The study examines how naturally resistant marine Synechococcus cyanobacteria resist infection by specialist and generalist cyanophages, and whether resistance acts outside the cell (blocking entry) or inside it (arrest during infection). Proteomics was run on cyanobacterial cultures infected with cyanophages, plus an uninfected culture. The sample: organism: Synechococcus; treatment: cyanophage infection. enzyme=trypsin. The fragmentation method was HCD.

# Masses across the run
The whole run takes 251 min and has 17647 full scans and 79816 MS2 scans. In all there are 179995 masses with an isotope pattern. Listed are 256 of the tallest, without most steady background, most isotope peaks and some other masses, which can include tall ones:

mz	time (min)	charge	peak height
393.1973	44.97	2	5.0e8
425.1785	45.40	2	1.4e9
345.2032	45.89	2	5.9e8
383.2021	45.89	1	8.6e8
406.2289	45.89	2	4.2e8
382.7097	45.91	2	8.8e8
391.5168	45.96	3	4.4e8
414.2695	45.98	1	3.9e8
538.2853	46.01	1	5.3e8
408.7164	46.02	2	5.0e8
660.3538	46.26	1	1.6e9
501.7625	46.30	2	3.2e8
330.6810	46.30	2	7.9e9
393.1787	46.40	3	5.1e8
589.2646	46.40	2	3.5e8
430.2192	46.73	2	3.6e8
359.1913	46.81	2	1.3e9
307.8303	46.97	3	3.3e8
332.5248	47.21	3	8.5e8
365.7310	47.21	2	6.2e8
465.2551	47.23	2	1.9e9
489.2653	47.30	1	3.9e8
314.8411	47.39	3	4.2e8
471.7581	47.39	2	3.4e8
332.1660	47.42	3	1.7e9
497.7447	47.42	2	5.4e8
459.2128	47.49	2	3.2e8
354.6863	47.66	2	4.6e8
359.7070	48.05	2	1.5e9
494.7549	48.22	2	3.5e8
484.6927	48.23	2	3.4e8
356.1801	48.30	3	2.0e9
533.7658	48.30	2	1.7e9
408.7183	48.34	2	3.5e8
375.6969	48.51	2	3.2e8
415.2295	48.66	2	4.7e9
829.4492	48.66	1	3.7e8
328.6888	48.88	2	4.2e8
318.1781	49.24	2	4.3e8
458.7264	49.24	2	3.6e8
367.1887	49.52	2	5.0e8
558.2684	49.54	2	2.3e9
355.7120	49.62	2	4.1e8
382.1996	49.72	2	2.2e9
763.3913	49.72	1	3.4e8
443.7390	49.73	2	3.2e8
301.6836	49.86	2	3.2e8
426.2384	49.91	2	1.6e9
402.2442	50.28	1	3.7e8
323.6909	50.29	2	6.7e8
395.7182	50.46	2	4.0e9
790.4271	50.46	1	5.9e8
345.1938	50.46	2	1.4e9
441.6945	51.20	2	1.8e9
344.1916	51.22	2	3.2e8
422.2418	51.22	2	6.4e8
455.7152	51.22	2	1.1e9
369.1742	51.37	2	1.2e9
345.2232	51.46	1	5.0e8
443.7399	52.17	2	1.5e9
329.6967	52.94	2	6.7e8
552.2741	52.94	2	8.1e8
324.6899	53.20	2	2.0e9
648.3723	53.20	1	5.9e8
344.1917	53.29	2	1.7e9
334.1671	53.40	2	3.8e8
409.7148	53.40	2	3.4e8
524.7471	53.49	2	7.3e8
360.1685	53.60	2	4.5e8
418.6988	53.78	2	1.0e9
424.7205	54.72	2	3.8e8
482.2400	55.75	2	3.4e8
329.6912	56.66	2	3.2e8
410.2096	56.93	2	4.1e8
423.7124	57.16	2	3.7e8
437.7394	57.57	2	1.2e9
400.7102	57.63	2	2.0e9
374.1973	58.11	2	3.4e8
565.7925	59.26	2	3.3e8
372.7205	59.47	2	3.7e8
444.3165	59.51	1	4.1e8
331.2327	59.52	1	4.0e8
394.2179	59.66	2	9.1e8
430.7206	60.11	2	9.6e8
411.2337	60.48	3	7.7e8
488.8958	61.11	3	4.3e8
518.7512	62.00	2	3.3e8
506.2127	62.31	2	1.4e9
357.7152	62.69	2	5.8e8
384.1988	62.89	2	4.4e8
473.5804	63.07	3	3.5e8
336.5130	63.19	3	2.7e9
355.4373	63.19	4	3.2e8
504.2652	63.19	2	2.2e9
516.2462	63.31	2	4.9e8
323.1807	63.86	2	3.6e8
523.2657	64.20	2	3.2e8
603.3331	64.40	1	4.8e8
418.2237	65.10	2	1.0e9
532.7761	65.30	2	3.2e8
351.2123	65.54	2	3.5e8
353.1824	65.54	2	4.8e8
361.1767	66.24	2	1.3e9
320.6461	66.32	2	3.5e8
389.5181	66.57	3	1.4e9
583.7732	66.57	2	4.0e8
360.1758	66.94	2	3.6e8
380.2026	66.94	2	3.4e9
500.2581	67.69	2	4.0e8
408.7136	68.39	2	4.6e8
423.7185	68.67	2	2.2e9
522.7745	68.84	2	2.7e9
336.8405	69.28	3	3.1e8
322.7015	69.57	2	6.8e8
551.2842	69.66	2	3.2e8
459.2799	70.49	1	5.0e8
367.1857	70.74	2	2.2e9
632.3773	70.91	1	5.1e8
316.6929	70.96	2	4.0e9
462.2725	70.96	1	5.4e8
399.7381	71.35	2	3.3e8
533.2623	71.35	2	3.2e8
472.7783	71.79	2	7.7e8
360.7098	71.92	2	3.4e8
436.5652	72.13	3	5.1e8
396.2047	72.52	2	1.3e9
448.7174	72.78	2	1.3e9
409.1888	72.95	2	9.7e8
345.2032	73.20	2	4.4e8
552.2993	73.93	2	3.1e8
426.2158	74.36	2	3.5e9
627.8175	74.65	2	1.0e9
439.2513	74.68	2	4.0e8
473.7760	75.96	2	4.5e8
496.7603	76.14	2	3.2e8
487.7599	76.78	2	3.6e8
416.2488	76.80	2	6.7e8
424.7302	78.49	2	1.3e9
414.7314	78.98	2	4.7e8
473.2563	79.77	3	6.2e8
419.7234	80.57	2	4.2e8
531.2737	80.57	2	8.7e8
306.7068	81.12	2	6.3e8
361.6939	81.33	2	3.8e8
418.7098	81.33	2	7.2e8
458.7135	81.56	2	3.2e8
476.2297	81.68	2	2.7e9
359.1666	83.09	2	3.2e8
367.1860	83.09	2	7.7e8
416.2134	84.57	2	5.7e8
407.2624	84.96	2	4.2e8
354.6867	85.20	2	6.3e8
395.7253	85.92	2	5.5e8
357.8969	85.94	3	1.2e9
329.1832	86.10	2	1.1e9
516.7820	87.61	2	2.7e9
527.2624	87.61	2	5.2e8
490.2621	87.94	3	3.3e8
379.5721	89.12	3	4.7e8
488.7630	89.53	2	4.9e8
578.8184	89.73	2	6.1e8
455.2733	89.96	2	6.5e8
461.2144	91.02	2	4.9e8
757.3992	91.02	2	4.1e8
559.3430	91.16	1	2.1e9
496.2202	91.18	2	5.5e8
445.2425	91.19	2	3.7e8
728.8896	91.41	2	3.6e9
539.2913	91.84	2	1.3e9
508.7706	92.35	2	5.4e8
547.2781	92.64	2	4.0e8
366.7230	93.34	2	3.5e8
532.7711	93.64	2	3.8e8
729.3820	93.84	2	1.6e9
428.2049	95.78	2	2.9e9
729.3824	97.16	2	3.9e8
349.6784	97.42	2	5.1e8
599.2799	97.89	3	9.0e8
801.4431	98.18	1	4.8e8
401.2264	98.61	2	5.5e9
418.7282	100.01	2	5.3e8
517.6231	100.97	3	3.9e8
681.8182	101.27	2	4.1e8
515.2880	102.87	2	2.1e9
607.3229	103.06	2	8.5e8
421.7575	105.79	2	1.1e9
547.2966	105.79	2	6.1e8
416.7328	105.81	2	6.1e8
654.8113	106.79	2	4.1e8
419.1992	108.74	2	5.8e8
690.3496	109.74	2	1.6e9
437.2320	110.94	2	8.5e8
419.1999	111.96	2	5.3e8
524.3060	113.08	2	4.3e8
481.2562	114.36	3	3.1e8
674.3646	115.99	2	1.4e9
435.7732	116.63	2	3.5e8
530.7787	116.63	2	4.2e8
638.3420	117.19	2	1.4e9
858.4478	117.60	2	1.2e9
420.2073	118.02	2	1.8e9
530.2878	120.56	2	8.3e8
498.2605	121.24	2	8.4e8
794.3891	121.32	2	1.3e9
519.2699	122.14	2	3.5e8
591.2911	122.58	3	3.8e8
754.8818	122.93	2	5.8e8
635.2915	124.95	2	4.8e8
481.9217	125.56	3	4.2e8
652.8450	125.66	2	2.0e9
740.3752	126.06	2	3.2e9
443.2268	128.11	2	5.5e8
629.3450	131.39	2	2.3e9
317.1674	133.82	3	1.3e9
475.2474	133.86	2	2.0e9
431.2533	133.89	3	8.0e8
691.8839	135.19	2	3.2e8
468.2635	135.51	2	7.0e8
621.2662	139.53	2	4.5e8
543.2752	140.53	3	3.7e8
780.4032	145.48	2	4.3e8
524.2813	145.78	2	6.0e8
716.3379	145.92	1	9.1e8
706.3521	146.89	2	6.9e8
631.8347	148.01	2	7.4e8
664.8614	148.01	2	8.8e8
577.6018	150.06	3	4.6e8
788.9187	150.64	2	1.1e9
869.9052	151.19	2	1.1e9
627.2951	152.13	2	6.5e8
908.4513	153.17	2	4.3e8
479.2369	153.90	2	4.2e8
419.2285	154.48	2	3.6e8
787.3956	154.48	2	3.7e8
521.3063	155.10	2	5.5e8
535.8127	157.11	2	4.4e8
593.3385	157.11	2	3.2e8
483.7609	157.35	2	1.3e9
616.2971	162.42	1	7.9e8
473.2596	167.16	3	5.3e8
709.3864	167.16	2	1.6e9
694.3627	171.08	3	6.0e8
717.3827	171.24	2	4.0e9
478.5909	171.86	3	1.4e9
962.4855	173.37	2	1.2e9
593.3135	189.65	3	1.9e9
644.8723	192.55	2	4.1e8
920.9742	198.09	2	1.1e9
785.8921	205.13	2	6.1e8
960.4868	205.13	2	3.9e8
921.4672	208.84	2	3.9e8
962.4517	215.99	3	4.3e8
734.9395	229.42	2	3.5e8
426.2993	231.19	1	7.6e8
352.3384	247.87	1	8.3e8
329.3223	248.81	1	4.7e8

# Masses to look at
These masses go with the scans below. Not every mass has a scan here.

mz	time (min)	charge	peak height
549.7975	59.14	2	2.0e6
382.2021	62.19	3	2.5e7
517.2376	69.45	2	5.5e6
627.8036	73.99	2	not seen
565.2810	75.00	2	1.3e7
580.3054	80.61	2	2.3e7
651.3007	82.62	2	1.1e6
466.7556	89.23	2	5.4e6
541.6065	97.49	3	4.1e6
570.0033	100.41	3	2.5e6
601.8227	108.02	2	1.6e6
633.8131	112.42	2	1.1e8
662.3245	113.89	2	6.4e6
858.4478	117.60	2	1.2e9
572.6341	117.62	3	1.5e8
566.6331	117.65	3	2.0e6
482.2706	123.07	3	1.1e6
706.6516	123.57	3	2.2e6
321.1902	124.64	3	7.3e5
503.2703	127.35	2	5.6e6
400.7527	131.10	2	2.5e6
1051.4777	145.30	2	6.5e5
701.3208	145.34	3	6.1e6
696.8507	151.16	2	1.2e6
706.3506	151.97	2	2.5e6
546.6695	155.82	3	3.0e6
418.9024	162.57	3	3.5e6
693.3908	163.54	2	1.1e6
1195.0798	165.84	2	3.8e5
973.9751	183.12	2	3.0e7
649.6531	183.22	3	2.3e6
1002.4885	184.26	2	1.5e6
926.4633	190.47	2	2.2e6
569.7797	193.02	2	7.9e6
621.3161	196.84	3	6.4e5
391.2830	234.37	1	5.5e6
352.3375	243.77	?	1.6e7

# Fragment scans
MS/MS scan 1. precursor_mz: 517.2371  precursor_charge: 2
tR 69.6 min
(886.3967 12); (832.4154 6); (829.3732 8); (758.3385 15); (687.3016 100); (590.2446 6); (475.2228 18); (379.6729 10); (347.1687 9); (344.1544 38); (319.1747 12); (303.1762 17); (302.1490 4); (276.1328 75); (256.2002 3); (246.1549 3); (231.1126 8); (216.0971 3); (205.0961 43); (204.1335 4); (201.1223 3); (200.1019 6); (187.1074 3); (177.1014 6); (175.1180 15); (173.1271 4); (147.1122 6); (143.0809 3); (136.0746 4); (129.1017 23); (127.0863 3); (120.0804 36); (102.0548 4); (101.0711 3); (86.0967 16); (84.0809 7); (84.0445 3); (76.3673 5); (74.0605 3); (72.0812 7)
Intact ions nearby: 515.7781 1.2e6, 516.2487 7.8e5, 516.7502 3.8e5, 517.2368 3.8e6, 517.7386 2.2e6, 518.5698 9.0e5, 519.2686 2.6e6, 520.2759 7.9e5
Explained peaks:
175.1180 y1
246.1549 y2
303.1762 y3
475.2228 y5
590.2446 y6
687.3016 y7
344.1544 y7²⁺
758.3385 y8
379.6729 y8²⁺
829.3732 y9
886.3967 y10
205.0961 b2
276.1328 b3
347.1687 b4
177.1014 a2
319.1747 a4
143.0809 int(AA)
200.1019 int(GAA)
120.0804 imm(F)
Plausible peptides:
1) FGAAPDGDGAR - 0.99

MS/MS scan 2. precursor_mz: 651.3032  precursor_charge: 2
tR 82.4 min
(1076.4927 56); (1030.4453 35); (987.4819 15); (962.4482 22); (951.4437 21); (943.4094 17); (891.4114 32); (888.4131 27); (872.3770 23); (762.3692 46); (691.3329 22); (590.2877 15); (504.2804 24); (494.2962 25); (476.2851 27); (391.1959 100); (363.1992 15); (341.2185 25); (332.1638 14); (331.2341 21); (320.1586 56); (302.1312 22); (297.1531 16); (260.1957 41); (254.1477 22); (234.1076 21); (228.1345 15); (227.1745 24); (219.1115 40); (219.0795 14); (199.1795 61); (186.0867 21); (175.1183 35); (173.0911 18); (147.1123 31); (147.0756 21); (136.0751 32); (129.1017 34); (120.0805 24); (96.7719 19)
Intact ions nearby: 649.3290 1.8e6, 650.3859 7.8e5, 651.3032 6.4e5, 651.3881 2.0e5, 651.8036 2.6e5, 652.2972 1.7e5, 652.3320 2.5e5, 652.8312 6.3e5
Explained peaks:
147.1123 y1
872.3770 y8
943.4094 y9
1030.4453 y10
173.0911 b2
129.1017 y1-H2O
363.1992 y3-H2O
254.1477 b3-H2O
120.0805 imm(F)
Plausible peptides:
1) ATVSASM[Oxidation]N[Deamidated]AAFSK - 0.80

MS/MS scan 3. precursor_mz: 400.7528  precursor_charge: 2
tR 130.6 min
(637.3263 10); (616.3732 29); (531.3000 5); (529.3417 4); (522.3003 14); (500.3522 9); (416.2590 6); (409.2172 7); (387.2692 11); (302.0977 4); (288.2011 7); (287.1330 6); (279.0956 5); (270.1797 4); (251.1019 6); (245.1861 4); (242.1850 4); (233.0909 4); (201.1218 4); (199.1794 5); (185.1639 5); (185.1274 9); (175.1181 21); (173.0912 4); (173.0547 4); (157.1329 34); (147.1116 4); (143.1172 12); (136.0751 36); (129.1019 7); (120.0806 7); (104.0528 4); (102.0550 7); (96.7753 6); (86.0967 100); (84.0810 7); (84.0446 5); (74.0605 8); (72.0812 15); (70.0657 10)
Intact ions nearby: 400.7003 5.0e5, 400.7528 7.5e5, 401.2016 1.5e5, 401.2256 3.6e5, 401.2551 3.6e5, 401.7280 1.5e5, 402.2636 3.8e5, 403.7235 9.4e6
Explained peaks:
175.1181 y1
288.2011 y2
416.2590 y3
529.3417 y4
616.3732 y5
185.1274 b2
157.1329 a2
201.1218 int(LS)
84.0446 imm(Q-NH3)
86.0967 imm(L/I)
Plausible peptides:
1) ALSLQLR - 0.99

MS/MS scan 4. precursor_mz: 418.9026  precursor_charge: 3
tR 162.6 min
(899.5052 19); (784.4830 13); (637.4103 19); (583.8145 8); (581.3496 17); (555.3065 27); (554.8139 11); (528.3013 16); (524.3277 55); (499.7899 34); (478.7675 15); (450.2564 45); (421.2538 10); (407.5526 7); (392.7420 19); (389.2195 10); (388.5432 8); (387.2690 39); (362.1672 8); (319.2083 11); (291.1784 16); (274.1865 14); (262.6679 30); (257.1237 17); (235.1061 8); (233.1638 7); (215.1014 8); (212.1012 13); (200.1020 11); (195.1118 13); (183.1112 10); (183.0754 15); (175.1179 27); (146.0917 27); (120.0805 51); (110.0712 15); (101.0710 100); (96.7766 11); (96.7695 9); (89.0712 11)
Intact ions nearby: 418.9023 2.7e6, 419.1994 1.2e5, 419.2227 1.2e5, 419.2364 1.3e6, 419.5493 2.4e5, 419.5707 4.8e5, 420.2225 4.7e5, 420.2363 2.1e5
Explained peaks:
175.1179 y1
274.1865 y2
387.2690 y3
524.3277 y4
262.6679 y4²⁺
637.4103 y5
319.2083 y5²⁺
784.4830 y6
392.7420 y6²⁺
899.5052 y7
450.2564 y7²⁺
499.7899 y8²⁺
257.1237 b2
554.8139 y9-H2O²⁺
555.3065 y9-NH3²⁺
101.0710 a1
215.1014 int(VD)
362.1672 int(VDF)
110.0712 imm(H)
120.0805 imm(F)
Plausible peptides:
1) [Carbamidomethyl]-AQVDFIHLVR - 0.60

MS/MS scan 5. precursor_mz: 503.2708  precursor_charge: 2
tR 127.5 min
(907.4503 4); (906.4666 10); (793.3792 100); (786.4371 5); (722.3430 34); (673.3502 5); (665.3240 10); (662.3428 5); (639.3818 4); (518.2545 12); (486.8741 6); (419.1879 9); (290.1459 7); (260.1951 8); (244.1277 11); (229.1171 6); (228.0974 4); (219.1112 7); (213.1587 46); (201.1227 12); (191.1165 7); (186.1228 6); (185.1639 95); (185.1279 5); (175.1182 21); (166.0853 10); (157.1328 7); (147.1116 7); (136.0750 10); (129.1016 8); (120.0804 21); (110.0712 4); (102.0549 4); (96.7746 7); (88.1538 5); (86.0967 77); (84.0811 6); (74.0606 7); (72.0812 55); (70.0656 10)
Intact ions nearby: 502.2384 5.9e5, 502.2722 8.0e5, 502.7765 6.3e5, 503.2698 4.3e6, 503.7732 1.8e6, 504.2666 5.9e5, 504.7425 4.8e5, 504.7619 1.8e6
Explained peaks:
175.1182 y1
290.1459 y2
419.1879 y3
518.2545 y4
665.3240 y5
722.3430 y6
793.3792 y7
906.4666 y8
213.1587 b2
185.1639 a2
157.1328 int(LA-CO)
185.1279 int(LA)
201.1227 int(VE-CO)
229.1171 int(VE)
72.0812 imm(V)
86.0967 imm(L/I)
102.0549 imm(E)
120.0804 imm(F)
Plausible peptides:
1) VLAGFVEDR - 0.99

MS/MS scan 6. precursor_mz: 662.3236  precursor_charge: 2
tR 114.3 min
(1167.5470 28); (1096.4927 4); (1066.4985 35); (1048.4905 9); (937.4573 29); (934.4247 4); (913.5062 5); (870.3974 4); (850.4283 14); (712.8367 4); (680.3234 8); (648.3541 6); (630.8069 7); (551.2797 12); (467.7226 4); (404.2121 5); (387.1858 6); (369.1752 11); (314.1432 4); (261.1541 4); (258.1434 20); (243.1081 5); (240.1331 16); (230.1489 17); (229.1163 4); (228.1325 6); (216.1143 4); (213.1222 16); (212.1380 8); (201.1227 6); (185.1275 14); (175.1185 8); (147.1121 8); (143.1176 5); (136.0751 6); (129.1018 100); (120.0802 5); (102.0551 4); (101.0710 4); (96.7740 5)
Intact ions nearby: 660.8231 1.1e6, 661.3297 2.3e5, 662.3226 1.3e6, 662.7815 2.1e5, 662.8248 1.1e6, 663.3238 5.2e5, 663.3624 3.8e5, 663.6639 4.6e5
Explained peaks:
147.1121 y1
404.2121 y3
551.2797 y4
680.3234 y5
850.4283 y7
937.4573 y8
1066.4985 y9
1167.5470 y10
258.1434 b2
387.1858 b3
1048.4905 b9
240.1331 b2-H2O
369.1752 b3-H2O
129.1018 a1
230.1489 a2
101.0710 imm(Q)
102.0551 imm(E)
120.0802 imm(F)
Plausible peptides:
1) [Carbamidomethyl]-VTESGLEFQEK - 0.80

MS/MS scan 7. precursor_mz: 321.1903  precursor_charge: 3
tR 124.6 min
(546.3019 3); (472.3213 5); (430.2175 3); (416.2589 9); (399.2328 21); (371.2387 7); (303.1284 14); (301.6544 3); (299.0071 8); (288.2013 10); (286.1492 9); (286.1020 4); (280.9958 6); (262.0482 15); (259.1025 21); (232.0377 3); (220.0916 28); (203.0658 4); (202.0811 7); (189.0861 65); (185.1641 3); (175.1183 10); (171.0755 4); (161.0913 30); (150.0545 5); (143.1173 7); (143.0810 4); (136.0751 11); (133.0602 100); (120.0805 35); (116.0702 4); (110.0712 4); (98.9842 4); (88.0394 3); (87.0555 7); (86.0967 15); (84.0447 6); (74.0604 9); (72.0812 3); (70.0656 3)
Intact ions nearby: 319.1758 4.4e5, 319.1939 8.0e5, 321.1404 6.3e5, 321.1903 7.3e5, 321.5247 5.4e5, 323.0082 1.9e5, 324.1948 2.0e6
Explained peaks:
175.1183 y1
288.2013 y2
416.2589 y3
286.1492 b2
399.2328 b3
546.3019 b4
371.2387 a3
84.0447 imm(E-H2O)
86.0967 imm(L/I)
120.0805 imm(F)
Plausible peptides:
1) RELFQLR - 0.99

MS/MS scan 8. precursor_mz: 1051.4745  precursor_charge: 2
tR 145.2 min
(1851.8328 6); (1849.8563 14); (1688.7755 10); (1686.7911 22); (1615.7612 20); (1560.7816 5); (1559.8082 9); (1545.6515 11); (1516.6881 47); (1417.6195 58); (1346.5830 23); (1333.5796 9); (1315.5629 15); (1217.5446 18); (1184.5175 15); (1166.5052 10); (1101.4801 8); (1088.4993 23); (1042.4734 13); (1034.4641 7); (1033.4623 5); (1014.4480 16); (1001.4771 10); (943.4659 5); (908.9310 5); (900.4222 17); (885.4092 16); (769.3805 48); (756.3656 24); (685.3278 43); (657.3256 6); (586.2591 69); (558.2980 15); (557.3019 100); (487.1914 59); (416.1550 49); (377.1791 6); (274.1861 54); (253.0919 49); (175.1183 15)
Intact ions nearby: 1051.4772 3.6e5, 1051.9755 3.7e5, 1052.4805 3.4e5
Explained peaks:
175.1183 y1
274.1861 y2
557.3019 y5
769.3805 y7
900.4222 y8
1001.4771 y9
1088.4993 y10
1217.5446 y11
1346.5830 y12
1417.6195 y13
1516.6881 y14
1615.7612 y15
1686.7911 y16
1849.8563 y17
253.0919 b2
416.1550 b3
487.1914 b4
586.2591 b5
685.3278 b6
756.3656 b7
885.4092 b8
1014.4480 b9
1101.4801 b10
1333.5796 b12
1545.6515 b14
1184.5175 b11-H2O
1315.5629 b12-H2O
1042.4734 prec-H2O²⁺
Plausible peptides:
1) DHYAVVAEESTMPDPADVR - 0.99

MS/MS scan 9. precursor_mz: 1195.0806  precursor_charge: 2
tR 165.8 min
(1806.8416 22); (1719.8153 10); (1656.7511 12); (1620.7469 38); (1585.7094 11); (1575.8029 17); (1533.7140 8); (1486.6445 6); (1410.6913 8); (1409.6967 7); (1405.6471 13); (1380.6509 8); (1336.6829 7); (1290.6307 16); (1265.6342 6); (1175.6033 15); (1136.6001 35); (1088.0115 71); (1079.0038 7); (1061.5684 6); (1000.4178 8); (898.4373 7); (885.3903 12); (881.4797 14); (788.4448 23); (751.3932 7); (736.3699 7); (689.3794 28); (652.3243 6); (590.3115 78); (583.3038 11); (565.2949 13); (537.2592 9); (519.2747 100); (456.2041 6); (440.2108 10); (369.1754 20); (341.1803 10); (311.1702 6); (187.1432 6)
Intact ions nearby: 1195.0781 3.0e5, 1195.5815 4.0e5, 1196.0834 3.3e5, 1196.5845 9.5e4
Explained peaks:
519.2747 y5
590.3115 y6
689.3794 y7
788.4448 y8
1061.5684 y10
1175.6033 y11
1290.6307 y12
1405.6471 y13
1533.7140 y14
1620.7469 y15
1719.8153 y16
1806.8416 y17
1088.0115 y21²⁺
583.3038 b6
1079.0038 y21-H2O²⁺
565.2949 b6-H2O
652.3243 b7-H2O
751.3932 b8-H2O
187.1432 a2
369.1754 int(PDGV)
456.2041 int(PDGVS)
Plausible peptides:
1) TLPDGVSVSQDN[Deamidated]NC[Carbamidomethyl]IVVAPSTSK - 0.95

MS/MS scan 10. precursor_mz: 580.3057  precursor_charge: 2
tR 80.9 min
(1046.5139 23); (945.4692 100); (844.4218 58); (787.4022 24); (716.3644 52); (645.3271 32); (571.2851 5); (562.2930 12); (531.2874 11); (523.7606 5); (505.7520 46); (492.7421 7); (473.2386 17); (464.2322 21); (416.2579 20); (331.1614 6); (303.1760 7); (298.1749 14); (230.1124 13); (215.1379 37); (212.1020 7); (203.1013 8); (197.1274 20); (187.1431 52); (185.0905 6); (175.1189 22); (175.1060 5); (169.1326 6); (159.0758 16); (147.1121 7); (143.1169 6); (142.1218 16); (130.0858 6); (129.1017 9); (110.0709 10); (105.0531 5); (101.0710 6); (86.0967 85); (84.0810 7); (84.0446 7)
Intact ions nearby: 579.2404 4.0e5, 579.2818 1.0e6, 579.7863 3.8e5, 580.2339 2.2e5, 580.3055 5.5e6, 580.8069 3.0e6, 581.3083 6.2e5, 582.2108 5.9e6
Explained peaks:
175.1189 y1
303.1760 y2
416.2579 y3
531.2874 y4
645.3271 y5
716.3644 y6
787.4022 y7
844.4218 y8
945.4692 y9
473.2386 y9²⁺
1046.5139 y10
523.7606 y10²⁺
215.1379 b2
464.2322 y9-H2O²⁺
197.1274 b2-H2O
298.1749 b3-H2O
187.1431 a2
159.0758 int(TG)
175.1060 int(TT-CO)
185.0905 int(TT-H2O)
203.1013 int(TT)
212.1020 int(TGA-H2O)
230.1124 int(TGA)
331.1614 int(TTGA)
84.0446 imm(Q-NH3)
86.0967 imm(L/I)
101.0710 imm(Q)
Plausible peptides:
1) ITTGAANDLQR - 0.99

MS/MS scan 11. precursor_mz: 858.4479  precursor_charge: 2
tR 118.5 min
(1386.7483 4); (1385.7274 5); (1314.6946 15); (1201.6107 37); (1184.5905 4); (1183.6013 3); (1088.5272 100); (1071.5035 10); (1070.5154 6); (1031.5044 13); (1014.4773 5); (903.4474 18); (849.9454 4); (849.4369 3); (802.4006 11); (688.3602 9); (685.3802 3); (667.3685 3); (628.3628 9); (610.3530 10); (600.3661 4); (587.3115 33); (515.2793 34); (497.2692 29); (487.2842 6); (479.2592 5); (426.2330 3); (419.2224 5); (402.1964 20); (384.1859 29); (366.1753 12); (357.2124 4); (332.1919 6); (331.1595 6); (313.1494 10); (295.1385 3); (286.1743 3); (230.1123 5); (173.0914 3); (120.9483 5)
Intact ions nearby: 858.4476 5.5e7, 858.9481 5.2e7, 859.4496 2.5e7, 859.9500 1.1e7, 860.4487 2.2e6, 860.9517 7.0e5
Explained peaks:
332.1919 y4
419.2224 y5
587.3115 y7
688.3602 y8
802.4006 y9
903.4474 y10
1031.5044 y11
1088.5272 y12
1201.6107 y13
1314.6946 y14
1385.7274 y15
230.1123 b3
331.1595 b4
402.1964 b5
515.2793 b6
628.3628 b7
685.3802 b8
1014.4773 y11-NH3
1070.5154 y12-H2O
1071.5035 y12-NH3
1183.6013 y13-H2O
1184.5905 y13-NH3
313.1494 b4-H2O
384.1859 b5-H2O
497.2692 b6-H2O
610.3530 b7-H2O
667.3685 b8-H2O
487.2842 a6
600.3661 a7
849.4369 prec-H2O²⁺
173.0914 int(AT)
286.1743 int(TAL)
357.2124 int(ATAL)
849.9454 prec-H2O²⁺ isotope
Plausible peptides:
1) SAATALIGQTNTPASGGAK - 0.99

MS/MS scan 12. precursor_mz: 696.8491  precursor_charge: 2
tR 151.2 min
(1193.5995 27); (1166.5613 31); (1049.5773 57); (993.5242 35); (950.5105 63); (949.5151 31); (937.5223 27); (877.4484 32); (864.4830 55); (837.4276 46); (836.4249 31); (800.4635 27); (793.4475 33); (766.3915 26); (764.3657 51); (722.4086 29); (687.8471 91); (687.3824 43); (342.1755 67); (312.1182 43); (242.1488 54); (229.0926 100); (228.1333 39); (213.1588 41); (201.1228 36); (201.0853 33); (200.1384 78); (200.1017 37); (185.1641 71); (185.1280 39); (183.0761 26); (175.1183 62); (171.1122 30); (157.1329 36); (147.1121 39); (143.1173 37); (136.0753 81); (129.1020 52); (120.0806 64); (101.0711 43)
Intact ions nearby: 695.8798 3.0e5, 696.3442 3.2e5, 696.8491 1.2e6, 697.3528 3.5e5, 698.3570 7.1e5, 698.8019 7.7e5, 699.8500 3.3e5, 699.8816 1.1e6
Explained peaks:
147.1121 y1
722.4086 y6
793.4475 y7
864.4830 y8
993.5242 y9
1193.5995 y11
200.1017 b2
129.1020 y1-H2O
183.0761 b2-NH3
312.1182 b3-NH3
101.0711 a1
687.8471 prec-H2O²⁺
136.0753 imm(Y)
Plausible peptides:
1) QAEAEAAYGELLK - 0.99

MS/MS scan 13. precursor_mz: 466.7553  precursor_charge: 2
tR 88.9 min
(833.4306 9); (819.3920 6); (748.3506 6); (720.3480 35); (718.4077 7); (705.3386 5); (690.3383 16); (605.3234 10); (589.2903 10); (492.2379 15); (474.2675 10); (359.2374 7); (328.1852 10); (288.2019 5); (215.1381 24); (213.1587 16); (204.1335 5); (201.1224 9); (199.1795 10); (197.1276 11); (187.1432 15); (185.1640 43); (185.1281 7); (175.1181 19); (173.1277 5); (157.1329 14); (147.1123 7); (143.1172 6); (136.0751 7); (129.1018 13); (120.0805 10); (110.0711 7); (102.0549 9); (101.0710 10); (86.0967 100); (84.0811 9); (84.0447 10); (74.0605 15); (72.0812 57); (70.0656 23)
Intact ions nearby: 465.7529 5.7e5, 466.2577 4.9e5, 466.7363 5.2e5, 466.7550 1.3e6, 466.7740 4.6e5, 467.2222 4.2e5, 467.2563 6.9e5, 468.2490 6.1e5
Explained peaks:
147.1123 y1
204.1335 y2
492.2379 y6
605.3234 y7
720.3480 y8
833.4306 y9
213.1587 b2
328.1852 b3
129.1018 y1-H2O
185.1640 a2
72.0812 imm(V)
84.0811 imm(K-NH3)
86.0967 imm(L/I)
Plausible peptides:
1) VLDLGSGSGK - 0.99

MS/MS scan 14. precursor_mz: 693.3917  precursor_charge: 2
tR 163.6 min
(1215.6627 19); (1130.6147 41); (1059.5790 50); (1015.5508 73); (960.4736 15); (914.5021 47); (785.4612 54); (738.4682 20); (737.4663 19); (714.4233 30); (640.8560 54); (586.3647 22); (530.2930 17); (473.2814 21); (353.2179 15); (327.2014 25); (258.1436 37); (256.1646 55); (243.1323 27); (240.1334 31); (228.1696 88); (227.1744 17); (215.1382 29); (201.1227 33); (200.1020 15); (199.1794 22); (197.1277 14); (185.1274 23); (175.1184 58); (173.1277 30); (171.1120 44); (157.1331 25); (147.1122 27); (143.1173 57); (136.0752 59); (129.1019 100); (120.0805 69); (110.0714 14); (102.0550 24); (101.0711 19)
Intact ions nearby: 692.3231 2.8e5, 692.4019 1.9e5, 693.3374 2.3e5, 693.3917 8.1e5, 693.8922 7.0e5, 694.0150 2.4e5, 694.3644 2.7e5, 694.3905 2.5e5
Explained peaks:
175.1184 y1
473.2814 y4
586.3647 y5
714.4233 y6
785.4612 y7
914.5021 y8
1015.5508 y9
1215.6627 y11
171.1120 b2
258.1436 b3
240.1334 b3-H2O
353.2179 b4-H2O
143.1173 a2
101.0711 imm(Q)
102.0550 imm(E)
Plausible peptides:
1) GISLTEAQLNAIR - 0.99

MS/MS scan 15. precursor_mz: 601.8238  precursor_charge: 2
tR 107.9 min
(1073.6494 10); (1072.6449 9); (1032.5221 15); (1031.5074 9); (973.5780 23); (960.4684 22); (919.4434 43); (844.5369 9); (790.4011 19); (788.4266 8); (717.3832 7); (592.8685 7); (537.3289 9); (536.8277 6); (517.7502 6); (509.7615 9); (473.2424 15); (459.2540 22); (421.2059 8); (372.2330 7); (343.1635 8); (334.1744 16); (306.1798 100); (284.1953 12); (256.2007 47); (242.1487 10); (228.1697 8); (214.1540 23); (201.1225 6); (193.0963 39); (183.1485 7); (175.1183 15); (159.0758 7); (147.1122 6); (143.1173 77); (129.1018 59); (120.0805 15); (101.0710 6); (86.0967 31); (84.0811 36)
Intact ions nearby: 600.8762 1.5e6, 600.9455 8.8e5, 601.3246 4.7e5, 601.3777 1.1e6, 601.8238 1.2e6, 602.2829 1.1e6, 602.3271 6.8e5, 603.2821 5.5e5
Explained peaks:
175.1183 y1
790.4011 y7
919.4434 y8
1032.5221 y9
284.1953 b2
143.1173 a1
256.2007 a2
86.0967 imm(L/I)
101.0710 imm(Q)
Plausible peptides:
1) [Carbamidomethyl]-LLEGTSQLER - 0.40

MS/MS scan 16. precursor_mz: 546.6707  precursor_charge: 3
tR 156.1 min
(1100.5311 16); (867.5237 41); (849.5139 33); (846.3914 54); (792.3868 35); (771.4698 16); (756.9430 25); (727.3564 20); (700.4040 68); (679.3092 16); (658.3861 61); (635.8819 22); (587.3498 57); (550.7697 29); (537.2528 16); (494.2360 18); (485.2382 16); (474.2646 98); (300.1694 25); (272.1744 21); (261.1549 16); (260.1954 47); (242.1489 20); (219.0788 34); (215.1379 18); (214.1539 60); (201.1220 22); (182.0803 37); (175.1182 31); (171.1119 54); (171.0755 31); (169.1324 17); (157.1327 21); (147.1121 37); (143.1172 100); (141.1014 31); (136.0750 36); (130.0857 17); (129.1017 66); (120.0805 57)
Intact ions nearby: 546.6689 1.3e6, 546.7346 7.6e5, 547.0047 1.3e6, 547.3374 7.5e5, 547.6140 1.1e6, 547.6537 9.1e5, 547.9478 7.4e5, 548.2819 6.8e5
Explained peaks:
147.1121 y1
474.2646 y5
587.3498 y6
658.3861 y7
771.4698 y8
171.1119 b2
867.5237 b9
129.1017 y1-H2O
130.0857 y1-NH3
201.1220 y2-NH3
849.5139 b9-H2O
143.1172 a2
242.1489 int(AIG)
Plausible peptides:
1) AVGLKPSLTLAIGAQAK - 0.90

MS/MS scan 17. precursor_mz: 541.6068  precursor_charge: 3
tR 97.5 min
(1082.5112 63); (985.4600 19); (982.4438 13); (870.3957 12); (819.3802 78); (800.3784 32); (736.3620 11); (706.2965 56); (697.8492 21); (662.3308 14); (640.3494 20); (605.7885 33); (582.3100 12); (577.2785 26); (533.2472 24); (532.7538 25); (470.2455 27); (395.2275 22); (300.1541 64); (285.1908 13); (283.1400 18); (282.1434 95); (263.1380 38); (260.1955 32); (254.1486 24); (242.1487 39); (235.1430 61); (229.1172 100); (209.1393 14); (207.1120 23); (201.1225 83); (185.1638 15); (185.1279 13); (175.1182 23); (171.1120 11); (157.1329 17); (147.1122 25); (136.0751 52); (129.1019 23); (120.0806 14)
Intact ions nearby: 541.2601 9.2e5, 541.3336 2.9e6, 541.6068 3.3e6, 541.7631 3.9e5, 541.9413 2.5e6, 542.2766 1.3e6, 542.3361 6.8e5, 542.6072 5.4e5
Explained peaks:
175.1182 y1
470.2455 y4
640.3494 y6
800.3784 y7
985.4600 y9
1082.5112 y10
577.2785 y11²⁺
605.7885 y12²⁺
662.3308 y13²⁺
697.8492 y14²⁺
229.1172 b2
300.1541 b3
532.7538 y10-H2O²⁺
533.2472 y10-NH3²⁺
282.1434 b3-H2O
395.2275 b4-H2O
201.1225 a2
157.1329 int(AL-CO)
171.1120 int(LG)
185.1279 int(AL)
242.1487 int(ALG)
283.1400 int(PGQ)
Plausible peptides:
1) VEALGAPGQC[Carbamidomethyl]GIGHTR - 0.99

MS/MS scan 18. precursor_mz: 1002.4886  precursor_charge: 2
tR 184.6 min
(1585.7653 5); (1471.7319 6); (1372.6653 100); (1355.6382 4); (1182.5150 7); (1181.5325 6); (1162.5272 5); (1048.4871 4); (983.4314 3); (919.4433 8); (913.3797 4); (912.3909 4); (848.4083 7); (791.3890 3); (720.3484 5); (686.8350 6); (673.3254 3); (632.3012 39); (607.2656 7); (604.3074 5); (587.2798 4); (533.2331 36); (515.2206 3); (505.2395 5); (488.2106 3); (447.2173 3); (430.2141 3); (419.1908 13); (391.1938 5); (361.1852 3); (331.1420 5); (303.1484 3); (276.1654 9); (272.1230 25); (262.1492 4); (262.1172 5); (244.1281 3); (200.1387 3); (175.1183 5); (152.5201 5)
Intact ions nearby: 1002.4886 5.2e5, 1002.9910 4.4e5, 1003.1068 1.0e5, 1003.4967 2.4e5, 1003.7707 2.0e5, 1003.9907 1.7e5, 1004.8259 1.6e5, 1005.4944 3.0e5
Explained peaks:
175.1183 y1
276.1654 y2
391.1938 y3
607.2656 y5
720.3484 y6
791.3890 y7
848.4083 y8
919.4433 y9
1048.4871 y10
1162.5272 y11
1372.6653 y13
686.8350 y13²⁺
1471.7319 y14
1585.7653 y15
272.1230 b2
419.1908 b3
533.2331 b4
632.3012 b5
488.2106 y4-H2O
1355.6382 y13-NH3
515.2206 b4-H2O
244.1281 a2
505.2395 a4
604.3074 a5
262.1172 int(FN)
361.1852 int(FNV)
Plausible peptides:
1) [Carbamidomethyl]-VDFNVPLNEAGAITDDTR - 0.75

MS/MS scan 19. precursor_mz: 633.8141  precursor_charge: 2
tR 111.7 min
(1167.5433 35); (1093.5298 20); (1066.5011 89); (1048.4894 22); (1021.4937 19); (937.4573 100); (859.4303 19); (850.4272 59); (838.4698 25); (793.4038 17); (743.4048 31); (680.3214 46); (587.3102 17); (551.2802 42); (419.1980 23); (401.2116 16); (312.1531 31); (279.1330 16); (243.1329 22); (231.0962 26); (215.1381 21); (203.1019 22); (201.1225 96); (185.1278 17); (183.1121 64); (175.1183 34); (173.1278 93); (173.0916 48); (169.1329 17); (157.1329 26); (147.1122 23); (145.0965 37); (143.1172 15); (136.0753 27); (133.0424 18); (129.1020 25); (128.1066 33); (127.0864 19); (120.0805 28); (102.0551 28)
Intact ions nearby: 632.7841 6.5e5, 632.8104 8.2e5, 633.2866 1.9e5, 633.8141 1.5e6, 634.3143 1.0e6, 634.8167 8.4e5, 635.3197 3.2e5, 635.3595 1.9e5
Explained peaks:
147.1122 y1
551.2802 y4
680.3214 y5
793.4038 y6
850.4272 y7
937.4573 y8
1066.5011 y9
1167.5433 y10
201.1225 b2
129.1020 y1-H2O
1048.4894 y9-H2O
183.1121 b2-H2O
312.1531 b3-H2O
173.1278 a2
203.1019 int(TE-CO)
215.1381 int(LE-CO)
231.0962 int(TE)
243.1329 int(LE)
102.0551 imm(E)
120.0805 imm(F)
Plausible peptides:
1) VTESGLEFQEK - 0.99

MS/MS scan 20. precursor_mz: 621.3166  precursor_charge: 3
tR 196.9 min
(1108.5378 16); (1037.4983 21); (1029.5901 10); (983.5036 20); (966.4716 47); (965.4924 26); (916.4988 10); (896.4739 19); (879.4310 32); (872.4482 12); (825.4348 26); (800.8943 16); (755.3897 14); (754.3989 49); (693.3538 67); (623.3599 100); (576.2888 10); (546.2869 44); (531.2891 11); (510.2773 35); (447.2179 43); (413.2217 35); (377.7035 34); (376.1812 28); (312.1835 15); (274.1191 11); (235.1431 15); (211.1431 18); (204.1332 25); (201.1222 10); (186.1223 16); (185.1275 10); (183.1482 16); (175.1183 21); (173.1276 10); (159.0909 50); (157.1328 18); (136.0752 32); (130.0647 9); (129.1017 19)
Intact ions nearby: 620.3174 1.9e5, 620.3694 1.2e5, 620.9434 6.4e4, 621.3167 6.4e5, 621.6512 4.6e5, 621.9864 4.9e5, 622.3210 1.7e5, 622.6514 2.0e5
Explained peaks:
204.1332 y2
376.1812 y4
447.2179 y5
546.2869 y6
693.3538 y7
879.4310 y8
966.4716 y9
1037.4983 y10
1108.5378 y11
510.2773 b5
623.3599 b6
312.1835 b6²⁺
754.3989 b7
377.7035 b7²⁺
825.4348 b8
413.2217 b8²⁺
896.4739 b9
983.5036 b10
129.1017 y1-H2O
186.1223 y2-H2O
965.4924 b10-H2O
576.2888 b11-H2O²⁺
157.1328 int(AL-CO)
185.1275 int(AL)
274.1191 int(SW)
159.0909 imm(W)
Plausible peptides:
1) RNPAALMAASWFVAGDGK - 0.99

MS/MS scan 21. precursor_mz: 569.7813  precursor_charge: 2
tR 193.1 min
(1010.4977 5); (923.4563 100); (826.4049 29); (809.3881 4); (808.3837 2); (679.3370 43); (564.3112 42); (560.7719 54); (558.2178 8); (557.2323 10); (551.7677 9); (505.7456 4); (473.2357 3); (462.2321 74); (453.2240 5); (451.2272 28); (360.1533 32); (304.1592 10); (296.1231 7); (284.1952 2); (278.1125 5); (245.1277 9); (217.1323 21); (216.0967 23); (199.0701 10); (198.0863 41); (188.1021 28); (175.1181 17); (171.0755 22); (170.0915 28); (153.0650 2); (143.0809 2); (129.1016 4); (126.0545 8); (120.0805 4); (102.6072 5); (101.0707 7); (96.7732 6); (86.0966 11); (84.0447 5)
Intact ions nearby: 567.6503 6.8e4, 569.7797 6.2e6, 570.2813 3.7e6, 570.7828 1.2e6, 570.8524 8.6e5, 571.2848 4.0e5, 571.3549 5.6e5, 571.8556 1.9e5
Explained peaks:
175.1181 y1
304.1592 y2
451.2272 y3
564.3112 y4
679.3370 y5
826.4049 y6
923.4563 y7
462.2321 y7²⁺
1010.4977 y8
505.7456 y8²⁺
216.0967 b2
453.2240 y7-H2O²⁺
198.0863 b2-H2O
199.0701 b2-NH3
296.1231 b3-NH3
557.2323 b5-H2O
558.2178 b5-NH3
101.0707 a1
188.1021 a2
560.7719 prec-H2O²⁺
217.1323 int(PF-CO)
245.1277 int(PF)
360.1533 int(PFD)
473.2357 int(PFDL)
84.0447 imm(E-H2O)
86.0966 imm(L/I)
120.0805 imm(F)
Plausible peptides:
1) QSPFDLFER - 0.99

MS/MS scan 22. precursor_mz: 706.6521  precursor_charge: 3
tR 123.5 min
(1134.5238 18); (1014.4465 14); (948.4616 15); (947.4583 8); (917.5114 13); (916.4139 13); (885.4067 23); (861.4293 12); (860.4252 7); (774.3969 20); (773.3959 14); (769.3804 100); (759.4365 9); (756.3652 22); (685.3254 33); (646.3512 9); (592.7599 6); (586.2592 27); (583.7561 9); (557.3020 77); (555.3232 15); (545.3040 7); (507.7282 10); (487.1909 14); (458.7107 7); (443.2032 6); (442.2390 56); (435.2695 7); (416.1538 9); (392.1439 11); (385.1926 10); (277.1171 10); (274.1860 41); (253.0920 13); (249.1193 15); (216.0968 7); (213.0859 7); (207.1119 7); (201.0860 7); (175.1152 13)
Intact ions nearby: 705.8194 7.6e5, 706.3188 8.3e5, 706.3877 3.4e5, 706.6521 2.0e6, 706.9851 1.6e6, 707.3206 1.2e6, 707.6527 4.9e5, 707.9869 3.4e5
Compared with scan 8, the neutral mass is about 16.00 Da heavier. Recurring here: scan 8's b6, b7, b8, b9, y1, y2, y5 and y7. Shifted by that mass: that scan's y8 to 916.4139.
Explained peaks:
175.1152 y1
274.1860 y2
557.3020 y5
769.3804 y7
385.1926 y7²⁺
916.4139 y8
458.7107 y8²⁺
253.0920 b2
416.1538 b3
487.1909 b4
586.2592 b5
685.3254 b6
756.3652 b7
885.4067 b8
443.2032 b8²⁺
1014.4465 b9
507.7282 b9²⁺
442.2390 y4-H2O
592.7599 b11-H2O²⁺
201.0860 int(AE)
213.0859 int(PD)
Plausible peptides:
1) DHYAVVAEESTM[Oxidation]PDPADVR - 0.99
Looks chimeric with: FEDASSPLMEQR (2+, m/z 705.32): b2 277.1171, b3 392.1439, y6 773.3959, y7 860.4252, y8 947.4583

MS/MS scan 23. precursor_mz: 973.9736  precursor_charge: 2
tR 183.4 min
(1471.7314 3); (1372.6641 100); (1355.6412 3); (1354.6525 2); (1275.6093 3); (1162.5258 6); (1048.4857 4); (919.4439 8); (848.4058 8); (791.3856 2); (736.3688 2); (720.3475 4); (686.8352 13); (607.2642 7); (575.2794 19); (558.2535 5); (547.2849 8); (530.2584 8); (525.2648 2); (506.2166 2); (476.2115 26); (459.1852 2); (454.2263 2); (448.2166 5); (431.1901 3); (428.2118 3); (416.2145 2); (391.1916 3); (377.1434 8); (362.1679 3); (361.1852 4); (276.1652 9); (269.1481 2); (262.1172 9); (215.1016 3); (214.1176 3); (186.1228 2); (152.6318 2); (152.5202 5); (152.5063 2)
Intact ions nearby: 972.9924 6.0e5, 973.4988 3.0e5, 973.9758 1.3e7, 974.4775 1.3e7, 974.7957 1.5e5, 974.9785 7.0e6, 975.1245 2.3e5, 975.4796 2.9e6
Explained peaks:
276.1652 y2
391.1916 y3
506.2166 y4
607.2642 y5
720.3475 y6
791.3856 y7
848.4058 y8
919.4439 y9
1048.4857 y10
1162.5258 y11
1275.6093 y12
1372.6641 y13
686.8352 y13²⁺
1471.7314 y14
736.3688 y14²⁺
215.1016 b2
362.1679 b3
476.2115 b4
575.2794 b5
1354.6525 y13-H2O
1355.6412 y13-NH3
459.1852 b4-NH3
558.2535 b5-NH3
448.2166 a4
547.2849 a5
186.1228 int(NV-CO)
214.1176 int(NV)
262.1172 int(FN)
361.1852 int(FNV)
377.1434 int(DFN)
428.2118 int(LNEA)
454.2263 int(PLNE)
525.2648 int(PLNEA)
Plausible peptides:
1) VDFNVPLNEAGAITDDTR - 0.99

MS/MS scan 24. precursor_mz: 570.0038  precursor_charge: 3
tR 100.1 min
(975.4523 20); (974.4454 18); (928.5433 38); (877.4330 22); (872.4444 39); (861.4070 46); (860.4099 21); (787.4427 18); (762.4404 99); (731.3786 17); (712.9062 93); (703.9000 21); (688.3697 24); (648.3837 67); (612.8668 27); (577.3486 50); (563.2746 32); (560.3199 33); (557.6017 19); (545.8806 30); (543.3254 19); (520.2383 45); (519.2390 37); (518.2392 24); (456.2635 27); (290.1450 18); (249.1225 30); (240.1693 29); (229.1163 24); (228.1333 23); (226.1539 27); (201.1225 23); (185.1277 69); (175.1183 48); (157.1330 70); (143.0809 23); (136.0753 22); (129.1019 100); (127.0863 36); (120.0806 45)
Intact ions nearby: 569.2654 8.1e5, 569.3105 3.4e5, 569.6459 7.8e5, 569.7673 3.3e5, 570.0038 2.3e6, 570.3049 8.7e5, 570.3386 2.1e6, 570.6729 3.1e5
Explained peaks:
928.5433 y8
577.3486 y10²⁺
612.8668 y11²⁺
648.3837 y12²⁺
712.9062 y13²⁺
762.4404 y14²⁺
185.1277 b2
129.1019 y1-H2O
456.2635 y8-NH3²⁺
703.9000 y13-H2O²⁺
157.1330 a2
Plausible peptides:
1) ALVEAAPKPIK[Carbamidomethyl]EGISK - 0.30
2) ALVEAAPKPIKE[Carbamidomethyl]GISK - 0.05
Same sequence; the site is what is uncertain.

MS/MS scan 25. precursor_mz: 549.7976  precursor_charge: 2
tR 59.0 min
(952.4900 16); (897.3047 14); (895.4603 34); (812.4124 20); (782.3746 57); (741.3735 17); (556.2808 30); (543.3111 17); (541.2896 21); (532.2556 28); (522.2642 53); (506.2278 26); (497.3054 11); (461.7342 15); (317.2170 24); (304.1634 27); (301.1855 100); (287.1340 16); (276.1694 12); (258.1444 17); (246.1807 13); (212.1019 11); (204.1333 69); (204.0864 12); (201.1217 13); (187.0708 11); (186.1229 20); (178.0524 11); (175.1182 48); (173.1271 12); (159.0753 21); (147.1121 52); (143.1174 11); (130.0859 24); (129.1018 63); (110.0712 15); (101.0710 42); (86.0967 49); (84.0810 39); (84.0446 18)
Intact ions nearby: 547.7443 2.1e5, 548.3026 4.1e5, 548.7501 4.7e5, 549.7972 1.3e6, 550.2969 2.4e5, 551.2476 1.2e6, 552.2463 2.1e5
Explained peaks:
147.1121 y1
204.1333 y2
317.2170 y3
543.3111 y5
556.2808 b5
782.3746 b7
895.4603 b8
129.1018 y1-H2O
130.0859 y1-NH3
186.1229 y2-H2O
84.0446 imm(E-H2O)
84.0810 imm(K-NH3)
86.0967 imm(L/I)
101.0710 imm(Q)
Plausible peptides:
1) REQAAPELGK - 0.85

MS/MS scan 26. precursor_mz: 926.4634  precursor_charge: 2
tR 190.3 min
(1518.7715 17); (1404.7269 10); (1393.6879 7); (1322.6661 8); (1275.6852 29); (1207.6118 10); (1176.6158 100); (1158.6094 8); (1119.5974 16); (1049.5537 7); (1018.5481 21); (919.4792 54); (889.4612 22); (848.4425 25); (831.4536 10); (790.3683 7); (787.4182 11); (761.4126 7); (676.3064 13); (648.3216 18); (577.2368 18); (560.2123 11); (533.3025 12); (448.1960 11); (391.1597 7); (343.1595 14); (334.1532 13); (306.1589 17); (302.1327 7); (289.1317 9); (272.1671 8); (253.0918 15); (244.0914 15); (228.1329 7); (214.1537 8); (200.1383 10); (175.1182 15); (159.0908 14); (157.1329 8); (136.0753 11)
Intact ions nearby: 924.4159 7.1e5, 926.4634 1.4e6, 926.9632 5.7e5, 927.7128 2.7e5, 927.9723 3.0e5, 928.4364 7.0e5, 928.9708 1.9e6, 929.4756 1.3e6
Explained peaks:
175.1182 y1
533.3025 y5
761.4126 y7
848.4425 y8
919.4792 y9
1018.5481 y10
1119.5974 y11
1176.6158 y12
1275.6852 y13
1404.7269 y14
1518.7715 y15
334.1532 b2
448.1960 b3
577.2368 b4
676.3064 b5
1158.6094 y12-H2O
560.2123 b4-NH3
306.1589 a2
244.0914 int(NE)
343.1595 int(NEV)
391.1597 int(FNE)
159.0908 imm(W)
Plausible peptides:
1) WFNEVGTVASIDTSGIR - 0.99

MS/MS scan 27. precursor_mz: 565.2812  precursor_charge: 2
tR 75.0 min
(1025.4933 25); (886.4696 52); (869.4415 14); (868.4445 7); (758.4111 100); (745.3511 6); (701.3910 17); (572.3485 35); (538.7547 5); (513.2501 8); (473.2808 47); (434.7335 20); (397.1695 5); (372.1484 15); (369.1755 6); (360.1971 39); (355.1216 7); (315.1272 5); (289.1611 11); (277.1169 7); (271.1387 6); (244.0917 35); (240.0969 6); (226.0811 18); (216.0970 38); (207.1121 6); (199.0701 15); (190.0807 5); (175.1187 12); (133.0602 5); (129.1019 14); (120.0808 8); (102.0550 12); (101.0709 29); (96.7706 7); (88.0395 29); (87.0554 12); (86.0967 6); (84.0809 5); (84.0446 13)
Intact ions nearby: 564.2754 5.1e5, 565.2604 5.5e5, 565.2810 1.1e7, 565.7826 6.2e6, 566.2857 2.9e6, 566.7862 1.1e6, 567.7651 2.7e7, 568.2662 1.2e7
Explained peaks:
175.1187 y1
289.1611 y2
360.1971 y3
473.2808 y4
572.3485 y5
701.3910 y6
758.4111 y7
886.4696 y8
244.0917 b2
372.1484 b3
869.4415 y8-NH3
434.7335 y8-H2O²⁺
226.0811 b2-H2O
355.1216 b3-NH3
87.0554 a1
216.0970 a2
315.1272 int(EQG)
84.0446 imm(E-H2O)
86.0967 imm(L/I)
101.0709 imm(Q)
102.0550 imm(E)
Plausible peptides:
1) NEQGEVLANR - 0.99

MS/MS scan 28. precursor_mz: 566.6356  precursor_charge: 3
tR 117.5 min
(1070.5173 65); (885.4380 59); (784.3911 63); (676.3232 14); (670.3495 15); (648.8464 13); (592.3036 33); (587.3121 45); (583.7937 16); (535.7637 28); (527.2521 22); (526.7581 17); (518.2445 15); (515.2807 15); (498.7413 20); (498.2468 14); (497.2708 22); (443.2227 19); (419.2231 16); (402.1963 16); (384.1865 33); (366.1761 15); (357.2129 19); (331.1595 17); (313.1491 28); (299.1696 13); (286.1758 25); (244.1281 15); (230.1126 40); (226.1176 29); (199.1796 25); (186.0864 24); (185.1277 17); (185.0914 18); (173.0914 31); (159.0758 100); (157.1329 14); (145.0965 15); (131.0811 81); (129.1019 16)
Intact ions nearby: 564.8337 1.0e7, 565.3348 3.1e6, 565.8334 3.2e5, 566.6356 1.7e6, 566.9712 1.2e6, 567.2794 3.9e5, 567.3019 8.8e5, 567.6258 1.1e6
Relative to scan 11, the neutral mass is about 18.00 Da lighter. Recurring here: that scan's b3, b4, b5, b6, y5 and y7. Shifted by that mass: scan 11's y8 to 670.3495, y9 to 784.3911, y10 to 885.4380, y12 to 1070.5173.
Explained peaks:
419.2231 y5
587.3121 y7
670.3495 y8
784.3911 y9
885.4380 y10
443.2227 y10²⁺
1070.5173 y12
535.7637 y12²⁺
592.3036 y13²⁺
648.8464 y14²⁺
159.0758 b2
230.1126 b3
331.1595 b4
402.1963 b5
515.2807 b6
129.1019 y1-H2O
498.2468 y11-H2O²⁺
498.7413 y11-NH3²⁺
526.7581 y12-H2O²⁺
527.2521 y12-NH3²⁺
583.7937 y13-NH3²⁺
313.1491 b4-H2O
384.1865 b5-H2O
497.2708 b6-H2O
131.0811 a2
145.0965 int(AT-CO)
157.1329 int(AL-CO)
173.0914 int(AT)
185.1277 int(AL)
186.0864 int(GQ)
226.1176 int(AAT-H2O)
244.1281 int(AAT)
286.1758 int(TAL)
299.1696 int(IGQ)
357.2129 int(ATAL)
366.1761 int(NT[Dehydrated]PA)
Plausible peptides:
1) SAATALIGQTNT[Dehydrated]PASGGAK - 0.90

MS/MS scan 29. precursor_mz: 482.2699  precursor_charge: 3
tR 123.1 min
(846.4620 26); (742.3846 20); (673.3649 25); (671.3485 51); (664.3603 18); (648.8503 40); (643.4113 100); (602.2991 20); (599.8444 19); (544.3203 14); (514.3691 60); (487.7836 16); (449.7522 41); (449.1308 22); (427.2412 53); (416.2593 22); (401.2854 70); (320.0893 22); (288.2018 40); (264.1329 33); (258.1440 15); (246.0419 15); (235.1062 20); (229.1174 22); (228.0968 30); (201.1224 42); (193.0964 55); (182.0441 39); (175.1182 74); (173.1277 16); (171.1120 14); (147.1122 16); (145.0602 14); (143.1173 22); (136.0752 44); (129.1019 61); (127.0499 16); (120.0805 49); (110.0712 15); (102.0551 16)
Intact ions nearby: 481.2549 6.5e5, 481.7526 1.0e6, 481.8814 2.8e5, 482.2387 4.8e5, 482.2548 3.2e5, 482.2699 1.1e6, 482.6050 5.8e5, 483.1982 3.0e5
Explained peaks:
175.1182 y1
416.2593 y3
846.4620 y7
487.7836 y8²⁺
544.3203 y9²⁺
673.3649 y11²⁺
229.1174 b2
599.8444 y10-H2O²⁺
664.3603 y11-H2O²⁺
201.1224 a2
102.0551 imm(E)
Plausible peptides:
1) VEELKTDTLLQR - 0.99

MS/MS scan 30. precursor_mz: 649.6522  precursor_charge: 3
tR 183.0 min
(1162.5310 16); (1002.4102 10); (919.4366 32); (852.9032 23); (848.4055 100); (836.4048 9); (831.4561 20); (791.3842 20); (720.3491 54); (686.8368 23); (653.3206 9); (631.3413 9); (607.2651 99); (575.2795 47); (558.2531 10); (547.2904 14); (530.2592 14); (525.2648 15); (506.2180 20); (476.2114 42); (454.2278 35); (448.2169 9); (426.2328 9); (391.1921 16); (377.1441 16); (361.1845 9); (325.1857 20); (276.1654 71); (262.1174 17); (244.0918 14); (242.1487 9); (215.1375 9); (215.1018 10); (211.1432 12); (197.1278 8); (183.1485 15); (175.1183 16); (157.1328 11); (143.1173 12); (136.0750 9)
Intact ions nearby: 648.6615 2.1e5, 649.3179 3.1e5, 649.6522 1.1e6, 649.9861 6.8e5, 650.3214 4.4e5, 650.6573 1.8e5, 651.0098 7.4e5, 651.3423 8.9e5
The same neutral mass as scan 23, in a different charge state and at about the same time. The peaks in common include that scan's y4, y5, y6, y7, y8, y9, y11 and y13²⁺.
Explained peaks:
175.1183 y1
276.1654 y2
391.1921 y3
506.2180 y4
607.2651 y5
720.3491 y6
791.3842 y7
848.4055 y8
919.4366 y9
1162.5310 y11
686.8368 y13²⁺
215.1018 b2
476.2114 b4
575.2795 b5
558.2531 b5-NH3
448.2169 a4
183.1485 int(PL-CO)
197.1278 int(VP)
211.1432 int(PL)
215.1375 int(IT)
242.1487 int(GAI)
244.0918 int(NE)
262.1174 int(FN)
325.1857 int(PLN)
361.1845 int(FNV)
377.1441 int(DFN)
454.2278 int(PLNE)
525.2648 int(PLNEA)
Plausible peptides:
1) VDFNVPLNEAGAITDDTR - 0.99

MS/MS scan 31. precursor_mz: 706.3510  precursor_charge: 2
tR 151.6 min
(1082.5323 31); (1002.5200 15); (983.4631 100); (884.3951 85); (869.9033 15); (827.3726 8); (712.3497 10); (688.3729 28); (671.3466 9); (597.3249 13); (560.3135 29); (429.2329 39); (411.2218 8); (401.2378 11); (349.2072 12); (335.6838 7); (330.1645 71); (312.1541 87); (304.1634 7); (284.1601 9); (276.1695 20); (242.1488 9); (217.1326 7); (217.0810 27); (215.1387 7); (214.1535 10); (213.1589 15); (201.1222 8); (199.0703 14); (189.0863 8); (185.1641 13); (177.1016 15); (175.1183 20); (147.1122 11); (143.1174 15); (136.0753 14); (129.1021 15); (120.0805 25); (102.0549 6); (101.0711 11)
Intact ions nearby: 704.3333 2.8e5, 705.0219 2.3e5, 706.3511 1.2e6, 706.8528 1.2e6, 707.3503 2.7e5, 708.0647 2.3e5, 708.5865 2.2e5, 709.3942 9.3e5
Explained peaks:
147.1122 y1
349.2072 y3
597.3249 y5
712.3497 y6
827.3726 y7
884.3951 y8
983.4631 y9
1082.5323 y10
217.0810 b2
330.1645 b3
429.2329 b4
129.1021 y1-H2O
199.0703 b2-H2O
312.1541 b3-H2O
411.2218 b4-H2O
189.0863 a2
401.2378 a4
185.1641 int(LV-CO)
213.1589 int(LV)
215.1387 int(TL)
120.0805 imm(F)
Plausible peptides:
1) DTLVVGDDTFTTK - 0.99

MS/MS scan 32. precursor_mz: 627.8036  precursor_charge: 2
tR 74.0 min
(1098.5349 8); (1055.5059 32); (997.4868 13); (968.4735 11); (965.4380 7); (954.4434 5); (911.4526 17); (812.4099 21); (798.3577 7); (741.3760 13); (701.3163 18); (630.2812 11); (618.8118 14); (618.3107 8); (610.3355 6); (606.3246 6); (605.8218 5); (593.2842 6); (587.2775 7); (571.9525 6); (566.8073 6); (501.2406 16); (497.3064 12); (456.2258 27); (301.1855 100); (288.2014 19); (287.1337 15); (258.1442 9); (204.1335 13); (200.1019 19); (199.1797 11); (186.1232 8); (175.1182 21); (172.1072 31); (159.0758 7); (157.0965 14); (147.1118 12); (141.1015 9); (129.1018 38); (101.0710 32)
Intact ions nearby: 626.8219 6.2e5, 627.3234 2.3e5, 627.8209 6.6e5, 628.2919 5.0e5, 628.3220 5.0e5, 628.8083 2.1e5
Explained peaks:
175.1182 y1
501.2406 y4
630.2812 y5
701.3163 y6
911.4526 y8
456.2258 y8²⁺
968.4735 y9
1055.5059 y10
200.1019 b2
287.1337 b3
101.0710 a1
172.1072 a2
159.0758 int(AS)
Plausible peptides:
1) [Carbamidomethyl]-AASGPIAEPNDR - 0.70

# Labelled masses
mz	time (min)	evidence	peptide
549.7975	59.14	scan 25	REQAAPELGK
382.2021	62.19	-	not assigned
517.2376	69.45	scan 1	FGAAPDGDGAR
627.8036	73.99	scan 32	[Carbamidomethyl]-AASGPIAEPNDR (uncertain)
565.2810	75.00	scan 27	NEQGEVLANR
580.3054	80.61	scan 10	ITTGAANDLQR
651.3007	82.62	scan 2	ATVSASM[Oxidation]N[Deamidated]AAFSK (uncertain)
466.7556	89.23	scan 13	VLDLGSGSGK
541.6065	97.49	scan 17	VEALGAPGQC[Carbamidomethyl]GIGHTR
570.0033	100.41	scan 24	ALVEAAPKPIK[Carbamidomethyl]EGISK (only a guess)
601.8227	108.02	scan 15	[Carbamidomethyl]-LLEGTSQLER (only a guess)
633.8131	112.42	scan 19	VTESGLEFQEK
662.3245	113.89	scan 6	[Carbamidomethyl]-VTESGLEFQEK (uncertain)
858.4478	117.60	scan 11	SAATALIGQTNTPASGGAK
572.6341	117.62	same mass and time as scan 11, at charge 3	SAATALIGQTNTPASGGAK
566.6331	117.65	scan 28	SAATALIGQTNT[Dehydrated]PASGGAK
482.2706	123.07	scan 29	VEELKTDTLLQR
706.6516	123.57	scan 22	DHYAVVAEESTM[Oxidation]PDPADVR
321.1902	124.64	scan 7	RELFQLR
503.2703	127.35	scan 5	VLAGFVEDR
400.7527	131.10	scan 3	ALSLQLR
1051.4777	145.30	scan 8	DHYAVVAEESTMPDPADVR
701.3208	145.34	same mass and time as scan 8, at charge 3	DHYAVVAEESTMPDPADVR
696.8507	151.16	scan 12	QAEAEAAYGELLK
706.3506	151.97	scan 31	DTLVVGDDTFTTK
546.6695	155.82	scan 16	AVGLKPSLTLAIGAQAK
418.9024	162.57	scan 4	[Carbamidomethyl]-AQVDFIHLVR (uncertain)
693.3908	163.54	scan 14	GISLTEAQLNAIR
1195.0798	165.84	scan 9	TLPDGVSVSQDN[Deamidated]NC[Carbamidomethyl]IVVAPSTSK
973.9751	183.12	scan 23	VDFNVPLNEAGAITDDTR
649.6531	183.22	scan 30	VDFNVPLNEAGAITDDTR
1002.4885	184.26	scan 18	[Carbamidomethyl]-VDFNVPLNEAGAITDDTR (uncertain)
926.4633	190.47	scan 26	WFNEVGTVASIDTSGIR
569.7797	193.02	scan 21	QSPFDLFER
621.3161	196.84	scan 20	RNPAALMAASWFVAGDGK
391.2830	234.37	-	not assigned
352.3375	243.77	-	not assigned